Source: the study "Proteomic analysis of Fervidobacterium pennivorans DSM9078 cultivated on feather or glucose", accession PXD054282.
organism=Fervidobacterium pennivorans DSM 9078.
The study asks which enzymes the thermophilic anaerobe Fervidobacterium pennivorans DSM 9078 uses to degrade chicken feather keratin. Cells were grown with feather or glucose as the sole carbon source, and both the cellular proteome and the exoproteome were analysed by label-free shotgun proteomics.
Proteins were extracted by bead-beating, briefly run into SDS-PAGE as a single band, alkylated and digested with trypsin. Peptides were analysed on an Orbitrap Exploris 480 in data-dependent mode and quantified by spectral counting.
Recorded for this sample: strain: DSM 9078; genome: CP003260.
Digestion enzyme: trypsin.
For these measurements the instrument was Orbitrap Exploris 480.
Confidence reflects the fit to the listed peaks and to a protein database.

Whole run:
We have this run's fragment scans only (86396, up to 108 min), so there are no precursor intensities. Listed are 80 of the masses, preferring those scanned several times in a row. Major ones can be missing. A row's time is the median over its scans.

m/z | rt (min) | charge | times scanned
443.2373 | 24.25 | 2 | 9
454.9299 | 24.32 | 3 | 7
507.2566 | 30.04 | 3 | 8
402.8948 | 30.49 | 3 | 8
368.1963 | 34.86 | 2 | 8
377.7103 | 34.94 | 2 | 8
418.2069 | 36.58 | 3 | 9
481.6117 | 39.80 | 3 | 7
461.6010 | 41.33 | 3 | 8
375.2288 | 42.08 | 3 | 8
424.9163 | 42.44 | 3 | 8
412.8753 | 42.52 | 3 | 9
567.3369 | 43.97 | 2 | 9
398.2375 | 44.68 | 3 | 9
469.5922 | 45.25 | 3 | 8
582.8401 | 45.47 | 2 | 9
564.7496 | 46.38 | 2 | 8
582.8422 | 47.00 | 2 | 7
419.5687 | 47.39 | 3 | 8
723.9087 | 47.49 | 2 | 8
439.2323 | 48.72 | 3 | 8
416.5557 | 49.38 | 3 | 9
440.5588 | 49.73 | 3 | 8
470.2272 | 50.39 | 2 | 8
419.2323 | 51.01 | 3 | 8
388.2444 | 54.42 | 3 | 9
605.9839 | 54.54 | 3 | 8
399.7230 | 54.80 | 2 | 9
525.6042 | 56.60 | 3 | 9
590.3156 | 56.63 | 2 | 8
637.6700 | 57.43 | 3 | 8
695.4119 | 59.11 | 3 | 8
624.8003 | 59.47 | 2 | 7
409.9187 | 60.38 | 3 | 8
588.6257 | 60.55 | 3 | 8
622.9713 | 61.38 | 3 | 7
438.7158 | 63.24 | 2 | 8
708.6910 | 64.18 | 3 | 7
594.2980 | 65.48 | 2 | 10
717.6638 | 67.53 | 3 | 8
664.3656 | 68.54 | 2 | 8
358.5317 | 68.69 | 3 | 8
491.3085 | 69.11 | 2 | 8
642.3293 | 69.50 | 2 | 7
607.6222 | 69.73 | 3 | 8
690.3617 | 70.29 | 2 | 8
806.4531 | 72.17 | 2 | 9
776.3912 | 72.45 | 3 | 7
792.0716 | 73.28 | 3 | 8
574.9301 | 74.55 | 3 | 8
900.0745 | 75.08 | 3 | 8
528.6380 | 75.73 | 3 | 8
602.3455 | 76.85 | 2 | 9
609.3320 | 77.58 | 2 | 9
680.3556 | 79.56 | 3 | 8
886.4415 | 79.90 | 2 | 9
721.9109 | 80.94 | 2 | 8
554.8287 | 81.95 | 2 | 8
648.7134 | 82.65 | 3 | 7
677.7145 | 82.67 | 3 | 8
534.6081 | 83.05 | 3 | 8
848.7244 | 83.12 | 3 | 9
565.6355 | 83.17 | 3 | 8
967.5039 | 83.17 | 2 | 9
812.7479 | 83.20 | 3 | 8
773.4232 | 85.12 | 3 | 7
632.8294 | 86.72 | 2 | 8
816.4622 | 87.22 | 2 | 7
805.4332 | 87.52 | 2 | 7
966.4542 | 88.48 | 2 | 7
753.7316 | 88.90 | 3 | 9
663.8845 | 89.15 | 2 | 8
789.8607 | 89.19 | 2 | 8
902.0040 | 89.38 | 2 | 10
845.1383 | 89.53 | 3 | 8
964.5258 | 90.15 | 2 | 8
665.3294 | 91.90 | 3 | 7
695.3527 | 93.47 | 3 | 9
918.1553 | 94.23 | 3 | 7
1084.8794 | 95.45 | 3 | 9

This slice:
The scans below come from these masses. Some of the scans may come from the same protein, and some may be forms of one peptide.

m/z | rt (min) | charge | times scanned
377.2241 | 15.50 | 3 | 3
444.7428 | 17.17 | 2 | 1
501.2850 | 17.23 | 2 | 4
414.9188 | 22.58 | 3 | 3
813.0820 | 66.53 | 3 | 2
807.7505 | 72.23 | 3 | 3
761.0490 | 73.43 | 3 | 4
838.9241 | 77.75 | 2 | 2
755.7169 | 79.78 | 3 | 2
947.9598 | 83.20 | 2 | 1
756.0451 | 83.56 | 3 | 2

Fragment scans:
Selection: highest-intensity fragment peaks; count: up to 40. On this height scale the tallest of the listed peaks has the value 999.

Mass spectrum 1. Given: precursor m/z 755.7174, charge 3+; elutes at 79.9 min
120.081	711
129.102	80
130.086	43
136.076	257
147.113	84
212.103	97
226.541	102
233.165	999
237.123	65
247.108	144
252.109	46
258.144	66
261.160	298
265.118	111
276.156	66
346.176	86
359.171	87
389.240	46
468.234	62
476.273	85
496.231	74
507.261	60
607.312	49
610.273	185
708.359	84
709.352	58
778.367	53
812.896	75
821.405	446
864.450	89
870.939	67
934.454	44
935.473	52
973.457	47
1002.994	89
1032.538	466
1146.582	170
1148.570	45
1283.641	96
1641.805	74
Fragment assignments: 147.11 -> y1, 276.16 -> y2, 389.24 -> y3, 476.27 -> y4, 607.31 -> y5, 708.36 -> y6, 864.45 -> y8, 1032.54 -> y10, 1146.58 -> y11, 1283.64 -> y12, 1641.81 -> y15, 821.41 -> y15++, 870.94 -> y16++, 1002.99 -> y18++, 261.16 -> b2, 129.10 -> y1-H2O, 130.09 -> y1-NH3, 258.14 -> y2-H2O, 812.90 -> y15-NH3++, 507.26 -> b4-H2O, 233.17 -> a2, 212.10 -> int(PN), 237.12 -> int(YT-CO), 247.11 -> int(YT-H2O), 252.11 -> int(HN), 265.12 -> int(YT), 359.17 -> int(PNF), 496.23 -> int(PNFH), 610.27 -> int(PNFHN), 120.08 -> imm F, 136.08 -> imm Y
Match: FIYTVPNFHNPAGVTMSLEK (confident)

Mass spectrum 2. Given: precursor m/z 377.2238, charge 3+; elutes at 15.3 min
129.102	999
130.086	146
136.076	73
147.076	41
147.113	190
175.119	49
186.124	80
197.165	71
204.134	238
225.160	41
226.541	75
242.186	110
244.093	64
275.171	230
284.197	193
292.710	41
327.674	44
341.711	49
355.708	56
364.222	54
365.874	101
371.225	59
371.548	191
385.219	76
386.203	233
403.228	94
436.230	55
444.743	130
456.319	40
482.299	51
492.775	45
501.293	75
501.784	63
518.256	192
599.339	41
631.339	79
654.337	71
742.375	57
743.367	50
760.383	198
Fragment assignments: 147.11 -> y1, 204.13 -> y2, 275.17 -> y3, 403.23 -> y4, 518.26 -> y5, 631.34 -> y6, 760.38 -> y7, 444.74 -> y8++, 242.19 -> b2, 364.22 -> b6++, 129.10 -> y1-H2O, 130.09 -> y1-NH3, 186.12 -> y2-H2O, 385.22 -> y4-H2O, 386.20 -> y4-NH3, 742.38 -> y7-H2O, 436.23 -> y8-NH3++, 492.78 -> y9-NH3++, 225.16 -> b2-NH3, 482.30 -> b4-NH3, 355.71 -> b6-NH3++, 371.23 -> p-H2O+++, 371.55 -> p-NH3+++, 244.09 -> int(DQ)
Match: KLKELDQAGK (confident)

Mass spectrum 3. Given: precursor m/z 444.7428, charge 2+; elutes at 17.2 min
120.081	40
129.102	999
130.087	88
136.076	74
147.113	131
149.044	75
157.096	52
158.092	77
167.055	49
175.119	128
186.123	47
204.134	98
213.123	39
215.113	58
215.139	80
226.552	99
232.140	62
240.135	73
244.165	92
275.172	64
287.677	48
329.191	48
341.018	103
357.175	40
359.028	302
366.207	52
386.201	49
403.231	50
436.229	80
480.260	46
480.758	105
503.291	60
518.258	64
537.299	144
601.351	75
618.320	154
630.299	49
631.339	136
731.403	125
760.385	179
Compared with scan 2, this peptide measures about 241.18 Da lighter. The peaks in common include that scan's y1, y2, y3, y4, y5, y6 and y7.
Fragment assignments: 147.11 -> y1, 204.13 -> y2, 275.17 -> y3, 403.23 -> y4, 518.26 -> y5, 631.34 -> y6, 760.39 -> y7, 129.10 -> y1-H2O, 130.09 -> y1-NH3, 186.12 -> y2-H2O, 386.20 -> y4-NH3, 240.14 -> b2-H2O, 436.23 -> p-NH3++, 357.18 -> int(LDQ)
Match: KELDQAGK (confident)

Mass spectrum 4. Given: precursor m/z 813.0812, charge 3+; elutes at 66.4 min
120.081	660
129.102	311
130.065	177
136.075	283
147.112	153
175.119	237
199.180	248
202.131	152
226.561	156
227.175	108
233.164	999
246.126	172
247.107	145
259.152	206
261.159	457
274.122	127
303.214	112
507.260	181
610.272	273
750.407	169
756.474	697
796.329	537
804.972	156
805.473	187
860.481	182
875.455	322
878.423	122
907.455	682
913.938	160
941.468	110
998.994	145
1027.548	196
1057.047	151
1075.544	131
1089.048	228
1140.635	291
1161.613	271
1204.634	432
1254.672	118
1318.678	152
Against scan 1, the neutral mass is about 172.09 Da heavier. Recurring here: that scan's b2. Moved by the same mass, divided by the ion's charge: that scan's y10 to 1204.63 (y11 here), y11 to 1318.68 (y12 here), y15++ to 907.46 (y16++ here), y18++ to 1089.05 (y19++ here).
Fragment assignments: 175.12 -> y1, 303.21 -> y2, 1204.63 -> y11, 1318.68 -> y12, 907.46 -> y16++, 1089.05 -> y19++, 261.16 -> b2, 1140.64 -> y11-CH4SO, 1254.67 -> y12-CH4SO, 875.46 -> y16-CH4SO++, 998.99 -> y18-NH3++, 1057.05 -> y19-CH4SO++, 507.26 -> b4-H2O, 233.16 -> a2, 610.27 -> int(PNFHN), 120.08 -> imm F, 136.08 -> imm Y
Match: FIYTVPNFHNPAGVTM[Oxidation]SLEKR (fairly confident)

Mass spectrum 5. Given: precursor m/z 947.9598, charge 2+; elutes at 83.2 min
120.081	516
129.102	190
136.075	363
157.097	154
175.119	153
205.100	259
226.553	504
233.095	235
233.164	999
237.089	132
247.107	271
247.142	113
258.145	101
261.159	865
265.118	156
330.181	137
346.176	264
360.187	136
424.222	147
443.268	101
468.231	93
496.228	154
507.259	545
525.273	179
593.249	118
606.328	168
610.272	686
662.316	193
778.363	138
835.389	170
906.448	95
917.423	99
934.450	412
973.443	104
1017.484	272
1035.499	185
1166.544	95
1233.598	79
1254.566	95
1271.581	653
Against scan 1, this peptide measures about 370.23 Da lighter. Shared peaks include scan 1's b2. Shifted by that mass: scan 1's y5 to 237.09 (y2 here), y10 to 662.32 (y7 here), y15 to 1271.58 (y12 here).
Fragment assignments: 237.09 -> y2, 662.32 -> y7, 1271.58 -> y12, 261.16 -> b2, 424.22 -> b3, 525.27 -> b4, 1233.60 -> b10, 1254.57 -> y12-NH3, 507.26 -> b4-H2O, 606.33 -> b5-H2O, 233.16 -> a2, 129.10 -> int(GV-CO), 157.10 -> int(GV), 205.10 -> int(TM-CO), 233.10 -> int(TM), 247.11 -> int(YT-H2O), 258.15 -> int(GVT), 265.12 -> int(YT), 496.23 -> int(PNFH), 610.27 -> int(PNFHN), 120.08 -> imm F, 136.08 -> imm Y
Match: FIYTVPNFHNPAGVTMS (fairly confident)

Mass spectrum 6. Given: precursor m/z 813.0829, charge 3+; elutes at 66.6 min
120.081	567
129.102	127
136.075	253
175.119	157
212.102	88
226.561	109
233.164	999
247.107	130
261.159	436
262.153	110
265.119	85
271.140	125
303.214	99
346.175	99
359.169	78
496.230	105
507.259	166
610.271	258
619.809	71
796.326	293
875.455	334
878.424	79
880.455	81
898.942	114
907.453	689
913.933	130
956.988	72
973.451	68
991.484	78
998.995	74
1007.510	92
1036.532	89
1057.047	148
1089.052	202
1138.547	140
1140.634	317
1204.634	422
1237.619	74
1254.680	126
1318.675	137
The same precursor as scan 4 and at about the same time. Shared peaks include scan 4's b2, y1, y2, y11, y12, y16++ and y19++.
Fragment assignments: 175.12 -> y1, 303.21 -> y2, 880.46 -> y7, 1204.63 -> y11, 1318.68 -> y12, 907.45 -> y16++, 956.99 -> y17++, 1007.51 -> y18++, 1089.05 -> y19++, 261.16 -> b2, 1140.63 -> y11-CH4SO, 1254.68 -> y12-CH4SO, 875.46 -> y16-CH4SO++, 898.94 -> y16-NH3++, 999.00 -> y18-NH3++, 1057.05 -> y19-CH4SO++, 507.26 -> b4-H2O, 233.16 -> a2, 212.10 -> int(PN), 247.11 -> int(YT-H2O), 265.12 -> int(YT), 359.17 -> int(PNF), 496.23 -> int(PNFH), 610.27 -> int(PNFHN), 120.08 -> imm F, 136.08 -> imm Y
Match: FIYTVPNFHNPAGVTM[Oxidation]SLEKR (confident)

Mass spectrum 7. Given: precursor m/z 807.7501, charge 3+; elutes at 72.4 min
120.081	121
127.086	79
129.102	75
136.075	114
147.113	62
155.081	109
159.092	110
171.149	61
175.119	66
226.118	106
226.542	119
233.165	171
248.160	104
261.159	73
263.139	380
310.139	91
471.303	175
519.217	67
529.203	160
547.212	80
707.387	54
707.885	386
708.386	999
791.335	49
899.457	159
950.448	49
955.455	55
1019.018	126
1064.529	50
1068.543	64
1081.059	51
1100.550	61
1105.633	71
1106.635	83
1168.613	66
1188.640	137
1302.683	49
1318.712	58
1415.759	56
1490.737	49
Relative to scan 4, this peptide measures about 15.99 Da lighter. The peaks in common include scan 4's b2 and y1. Shifted by that mass, divided by the ion's charge: scan 4's y11 to 1188.64, y12 to 1302.68, y16++ to 899.46.
Fragment assignments: 175.12 -> y1, 1188.64 -> y11, 1302.68 -> y12, 899.46 -> y16++, 261.16 -> b2, 233.17 -> a2, 120.08 -> imm F, 136.08 -> imm Y
Match: FIYTVPNFHNPAGVTMSLEKR (fairly confident)

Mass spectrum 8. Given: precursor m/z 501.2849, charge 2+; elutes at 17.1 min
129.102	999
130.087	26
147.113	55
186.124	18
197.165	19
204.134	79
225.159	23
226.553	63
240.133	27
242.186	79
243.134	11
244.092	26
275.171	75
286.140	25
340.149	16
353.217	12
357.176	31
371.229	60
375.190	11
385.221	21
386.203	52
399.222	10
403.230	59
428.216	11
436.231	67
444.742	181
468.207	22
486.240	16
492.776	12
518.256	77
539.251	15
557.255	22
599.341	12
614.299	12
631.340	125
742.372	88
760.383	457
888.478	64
Against scan 3, this peptide measures about 113.08 Da heavier. The peaks in common include that scan's y1, y2, y3, y4, y5, y6 and y7.
Fragment assignments: 147.11 -> y1, 204.13 -> y2, 275.17 -> y3, 403.23 -> y4, 518.26 -> y5, 631.34 -> y6, 760.38 -> y7, 888.48 -> y8, 444.74 -> y8++, 242.19 -> b2, 371.23 -> b3, 599.34 -> b5, 129.10 -> y1-H2O, 130.09 -> y1-NH3, 186.12 -> y2-H2O, 385.22 -> y4-H2O, 386.20 -> y4-NH3, 742.37 -> y7-H2O, 436.23 -> y8-NH3++, 225.16 -> b2-NH3, 353.22 -> b3-H2O, 492.78 -> p-NH3++, 243.13 -> int(EL), 244.09 -> int(DQ), 357.18 -> int(LDQ), 428.22 -> int(LDQA)
Match: LKELDQAGK (confident)

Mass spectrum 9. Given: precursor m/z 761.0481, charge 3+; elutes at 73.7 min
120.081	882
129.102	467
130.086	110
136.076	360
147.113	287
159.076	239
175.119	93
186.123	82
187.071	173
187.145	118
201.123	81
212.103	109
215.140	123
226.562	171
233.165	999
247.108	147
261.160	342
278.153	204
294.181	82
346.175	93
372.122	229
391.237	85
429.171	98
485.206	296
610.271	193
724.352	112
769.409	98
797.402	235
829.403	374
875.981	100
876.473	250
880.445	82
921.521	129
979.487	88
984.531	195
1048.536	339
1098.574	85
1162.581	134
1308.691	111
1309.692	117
Against scan 1, the neutral mass is about 15.99 Da heavier. The peaks in common include scan 1's b2 and y1. Shifted by that mass, divided by the ion's charge: that scan's y6 to 724.35, y8 to 880.45, y10 to 1048.54, y11 to 1162.58, y15++ to 829.40.
Fragment assignments: 147.11 -> y1, 724.35 -> y6, 880.45 -> y8, 1048.54 -> y10, 1162.58 -> y11, 829.40 -> y15++, 261.16 -> b2, 129.10 -> y1-H2O, 130.09 -> y1-NH3, 984.53 -> y10-CH4SO, 1098.57 -> y11-CH4SO, 797.40 -> y15-CH4SO++, 233.17 -> a2, 201.12 -> int(TV), 212.10 -> int(PN), 610.27 -> int(PNFHN), 120.08 -> imm F, 136.08 -> imm Y
Match: FIYTVPNFHNPAGVTM[Oxidation]SLEK (fairly confident)

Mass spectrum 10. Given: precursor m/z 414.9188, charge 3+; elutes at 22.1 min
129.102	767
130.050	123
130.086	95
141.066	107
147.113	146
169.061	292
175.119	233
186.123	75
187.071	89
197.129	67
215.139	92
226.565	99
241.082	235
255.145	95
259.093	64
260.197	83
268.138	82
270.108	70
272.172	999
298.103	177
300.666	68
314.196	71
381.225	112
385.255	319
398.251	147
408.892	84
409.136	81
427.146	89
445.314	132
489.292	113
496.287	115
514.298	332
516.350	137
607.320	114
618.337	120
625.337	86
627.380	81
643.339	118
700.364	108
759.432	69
Against scan 8, the neutral mass is about 241.18 Da heavier. Recurring here: scan 8's y1. Moved by the same mass: scan 8's y2 to 445.31 (y4 here), y3 to 516.35 (y5 here), y5 to 759.43 (y7 here).
Fragment assignments: 147.11 -> y1, 260.20 -> y2, 445.31 -> y4, 516.35 -> y5, 759.43 -> y7, 129.10 -> y1-H2O, 130.09 -> y1-NH3, 627.38 -> y6-NH3, 314.20 -> y6-NH3++
Match: LKELDQAGKLK (fairly confident)
Likely co-fragmented peptide: EGEELPR [z=2] - 175.12 -> y1, 187.07 -> b2, 272.17 -> y2, 385.26 -> y3, 514.30 -> y4, 643.34 -> y5, 700.36 -> y6

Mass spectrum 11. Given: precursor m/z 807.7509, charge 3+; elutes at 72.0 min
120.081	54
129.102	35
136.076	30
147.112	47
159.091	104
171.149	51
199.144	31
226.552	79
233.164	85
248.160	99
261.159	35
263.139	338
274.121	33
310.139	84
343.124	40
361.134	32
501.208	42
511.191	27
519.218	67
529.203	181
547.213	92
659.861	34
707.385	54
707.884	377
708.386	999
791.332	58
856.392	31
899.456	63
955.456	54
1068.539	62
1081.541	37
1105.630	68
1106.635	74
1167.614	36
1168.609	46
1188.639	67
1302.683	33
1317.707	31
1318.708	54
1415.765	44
Same precursor as scan 7 and at about the same time. The peaks in common include scan 7's b2, y11, y12 and y16++.
Fragment assignments: 1188.64 -> y11, 1302.68 -> y12, 899.46 -> y16++, 261.16 -> b2, 233.16 -> a2, 120.08 -> imm F, 136.08 -> imm Y
Match: FIYTVPNFHNPAGVTMSLEKR (tentative)

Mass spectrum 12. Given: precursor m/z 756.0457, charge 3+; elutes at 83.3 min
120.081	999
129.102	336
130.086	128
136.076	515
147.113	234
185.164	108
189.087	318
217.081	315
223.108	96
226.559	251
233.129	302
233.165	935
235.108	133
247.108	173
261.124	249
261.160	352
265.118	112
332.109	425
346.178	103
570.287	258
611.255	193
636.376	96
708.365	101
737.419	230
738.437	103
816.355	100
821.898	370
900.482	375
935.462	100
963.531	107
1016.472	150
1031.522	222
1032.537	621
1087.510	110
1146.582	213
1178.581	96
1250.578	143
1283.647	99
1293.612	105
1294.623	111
Compared with scan 1, this peptide measures about 0.98 Da heavier. The peaks in common include scan 1's b2, y1, y6, y10, y11 and y12. Moved by the same mass, divided by the ion's charge: scan 1's y15++ to 821.90.
Fragment assignments: 147.11 -> y1, 708.37 -> y6, 1032.54 -> y10, 1146.58 -> y11, 1283.65 -> y12, 821.90 -> y15++, 261.16 -> b2, 129.10 -> y1-H2O, 130.09 -> y1-NH3, 233.17 -> a2, 247.11 -> int(YT-H2O), 265.12 -> int(YT), 611.26 -> int(PN[Deamidated]FHN), 120.08 -> imm F, 136.08 -> imm Y
Match: FIYTVPN[Deamidated]FHNPAGVTMSLEK (fairly confident)

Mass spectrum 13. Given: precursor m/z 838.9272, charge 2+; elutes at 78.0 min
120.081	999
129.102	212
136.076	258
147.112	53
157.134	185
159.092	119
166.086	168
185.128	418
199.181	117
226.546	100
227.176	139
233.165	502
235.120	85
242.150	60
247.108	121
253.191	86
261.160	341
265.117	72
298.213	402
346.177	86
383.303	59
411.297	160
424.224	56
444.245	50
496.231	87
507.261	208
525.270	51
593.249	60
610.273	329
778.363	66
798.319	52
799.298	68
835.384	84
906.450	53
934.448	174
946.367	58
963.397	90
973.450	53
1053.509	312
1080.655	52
Against scan 5, this peptide measures about 218.07 Da lighter. Shared peaks include scan 5's b2, b3 and b4. Moved by the same mass: that scan's y7 to 444.25 (y5 here), y12 to 1053.51 (y10 here).
Fragment assignments: 444.25 -> y5, 1053.51 -> y10, 261.16 -> b2, 424.22 -> b3, 525.27 -> b4, 507.26 -> b4-H2O, 233.17 -> a2, 247.11 -> int(YT-H2O), 265.12 -> int(YT), 496.23 -> int(PNFH), 610.27 -> int(PNFHN), 120.08 -> imm F, 136.08 -> imm Y
Match: FIYTVPNFHNPAGVT (leaning)

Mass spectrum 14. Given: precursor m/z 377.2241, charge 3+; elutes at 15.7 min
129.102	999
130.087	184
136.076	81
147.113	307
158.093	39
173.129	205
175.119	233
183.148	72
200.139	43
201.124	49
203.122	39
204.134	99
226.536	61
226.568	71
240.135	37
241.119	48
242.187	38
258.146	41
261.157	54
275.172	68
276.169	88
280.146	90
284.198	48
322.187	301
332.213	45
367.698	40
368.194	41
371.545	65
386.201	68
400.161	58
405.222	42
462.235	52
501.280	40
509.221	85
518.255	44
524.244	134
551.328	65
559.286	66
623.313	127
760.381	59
The same precursor as scan 2 and at about the same time. The peaks in common include that scan's b2, y1, y2, y3, y5 and y7.
Fragment assignments: 147.11 -> y1, 204.13 -> y2, 275.17 -> y3, 518.26 -> y5, 760.38 -> y7, 501.28 -> y9++, 242.19 -> b2, 129.10 -> y1-H2O, 130.09 -> y1-NH3, 258.15 -> y3-NH3, 386.20 -> y4-NH3, 371.55 -> p-NH3+++
Match: KLKELDQAGK (confident)

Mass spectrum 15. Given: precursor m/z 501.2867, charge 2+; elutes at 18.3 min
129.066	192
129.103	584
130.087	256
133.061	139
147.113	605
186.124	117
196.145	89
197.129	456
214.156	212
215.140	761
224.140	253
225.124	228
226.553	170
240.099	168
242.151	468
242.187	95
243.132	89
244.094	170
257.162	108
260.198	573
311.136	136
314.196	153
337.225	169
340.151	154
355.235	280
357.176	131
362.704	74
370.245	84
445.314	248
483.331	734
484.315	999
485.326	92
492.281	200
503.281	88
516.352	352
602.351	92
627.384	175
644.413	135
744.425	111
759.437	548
Fragment assignments: 147.11 -> y1, 260.20 -> y2, 445.31 -> y4, 516.35 -> y5, 644.41 -> y6, 759.44 -> y7, 243.13 -> b2, 129.10 -> y1-H2O, 130.09 -> y1-NH3, 242.19 -> y2-H2O, 627.38 -> y6-NH3, 314.20 -> y6-NH3++, 225.12 -> b2-H2O, 340.15 -> b3-H2O, 215.14 -> a2, 492.28 -> p-H2O++, 129.07 -> int(AG), 186.12 -> int(GK), 244.09 -> int(DQ), 257.16 -> int(AGK), 357.18 -> int(LDQ), 370.25 -> int(AGKL)
Match: ELDQAGKLK (tentative) / ELDQAGKIK (tentative)
I/L variants: identical fragment masses.

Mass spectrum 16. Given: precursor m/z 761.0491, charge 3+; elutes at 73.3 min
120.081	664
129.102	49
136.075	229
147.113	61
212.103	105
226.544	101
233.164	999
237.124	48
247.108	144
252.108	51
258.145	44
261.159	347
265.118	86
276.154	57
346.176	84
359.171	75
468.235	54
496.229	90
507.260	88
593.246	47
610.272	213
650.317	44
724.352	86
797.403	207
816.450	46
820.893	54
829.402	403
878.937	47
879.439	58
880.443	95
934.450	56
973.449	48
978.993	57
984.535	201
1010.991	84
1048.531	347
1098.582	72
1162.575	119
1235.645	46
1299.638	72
The same precursor as scan 9 and at about the same time. The peaks in common include that scan's b2, y1, y6, y8, y10, y11 and y15++.
Fragment assignments: 147.11 -> y1, 276.15 -> y2, 724.35 -> y6, 880.44 -> y8, 1048.53 -> y10, 1162.58 -> y11, 1299.64 -> y12, 650.32 -> y12++, 829.40 -> y15++, 878.94 -> y16++, 1010.99 -> y18++, 261.16 -> b2, 129.10 -> y1-H2O, 258.15 -> y2-H2O, 934.45 -> y9-NH3, 984.54 -> y10-CH4SO, 1098.58 -> y11-CH4SO, 797.40 -> y15-CH4SO++, 820.89 -> y15-NH3++, 978.99 -> y18-CH4SO++, 507.26 -> b4-H2O, 233.16 -> a2, 212.10 -> int(PN), 237.12 -> int(YT-CO), 247.11 -> int(YT-H2O), 252.11 -> int(HN), 265.12 -> int(YT), 359.17 -> int(PNF), 496.23 -> int(PNFH), 610.27 -> int(PNFHN), 120.08 -> imm F, 136.08 -> imm Y, 879.44 -> y16++ 13C
Match: FIYTVPNFHNPAGVTM[Oxidation]SLEK (confident)

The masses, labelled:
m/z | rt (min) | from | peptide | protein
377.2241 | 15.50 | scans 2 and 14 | KLKELDQAGK | Transcriptional regulator with HTH domain and aminotransferase domain (H9UAE1)
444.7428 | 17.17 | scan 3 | KELDQAGK | Transcriptional regulator with HTH domain and aminotransferase domain (H9UAE1)
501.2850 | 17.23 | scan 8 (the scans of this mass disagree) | LKELDQAGK | Transcriptional regulator with HTH domain and aminotransferase domain (H9UAE1)
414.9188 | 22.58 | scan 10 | LKELDQAGKLK | Transcriptional regulator with HTH domain and aminotransferase domain (H9UAE1)
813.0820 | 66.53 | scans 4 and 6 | FIYTVPNFHNPAGVTM[Oxidation]SLEKR | Transcriptional regulator with HTH domain and aminotransferase domain (H9UAE1)
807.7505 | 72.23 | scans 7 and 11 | FIYTVPNFHNPAGVTMSLEKR | Transcriptional regulator with HTH domain and aminotransferase domain (H9UAE1)
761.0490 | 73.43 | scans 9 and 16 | FIYTVPNFHNPAGVTM[Oxidation]SLEK | Transcriptional regulator with HTH domain and aminotransferase domain (H9UAE1)
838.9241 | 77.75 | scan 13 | FIYTVPNFHNPAGVT (uncertain) | Transcriptional regulator with HTH domain and aminotransferase domain (H9UAE1), if the peptide is right
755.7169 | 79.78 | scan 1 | FIYTVPNFHNPAGVTMSLEK | Transcriptional regulator with HTH domain and aminotransferase domain (H9UAE1)
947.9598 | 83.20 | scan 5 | FIYTVPNFHNPAGVTMS | Transcriptional regulator with HTH domain and aminotransferase domain (H9UAE1)
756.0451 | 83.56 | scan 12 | FIYTVPN[Deamidated]FHNPAGVTMSLEK | Transcriptional regulator with HTH domain and aminotransferase domain (H9UAE1)

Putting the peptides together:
- Scans 1, 2, 3, 4, 5, 6, 7, 8, 9, 10, 12, 14, 15 and 16: 8 peptides of Transcriptional regulator with HTH domain and aminotransferase domain (Ferpe_0343, H9UAE1). These scans cover residues 161-172 and 176-196 of its 411 residues. Scans 11 and 13 may belong here too.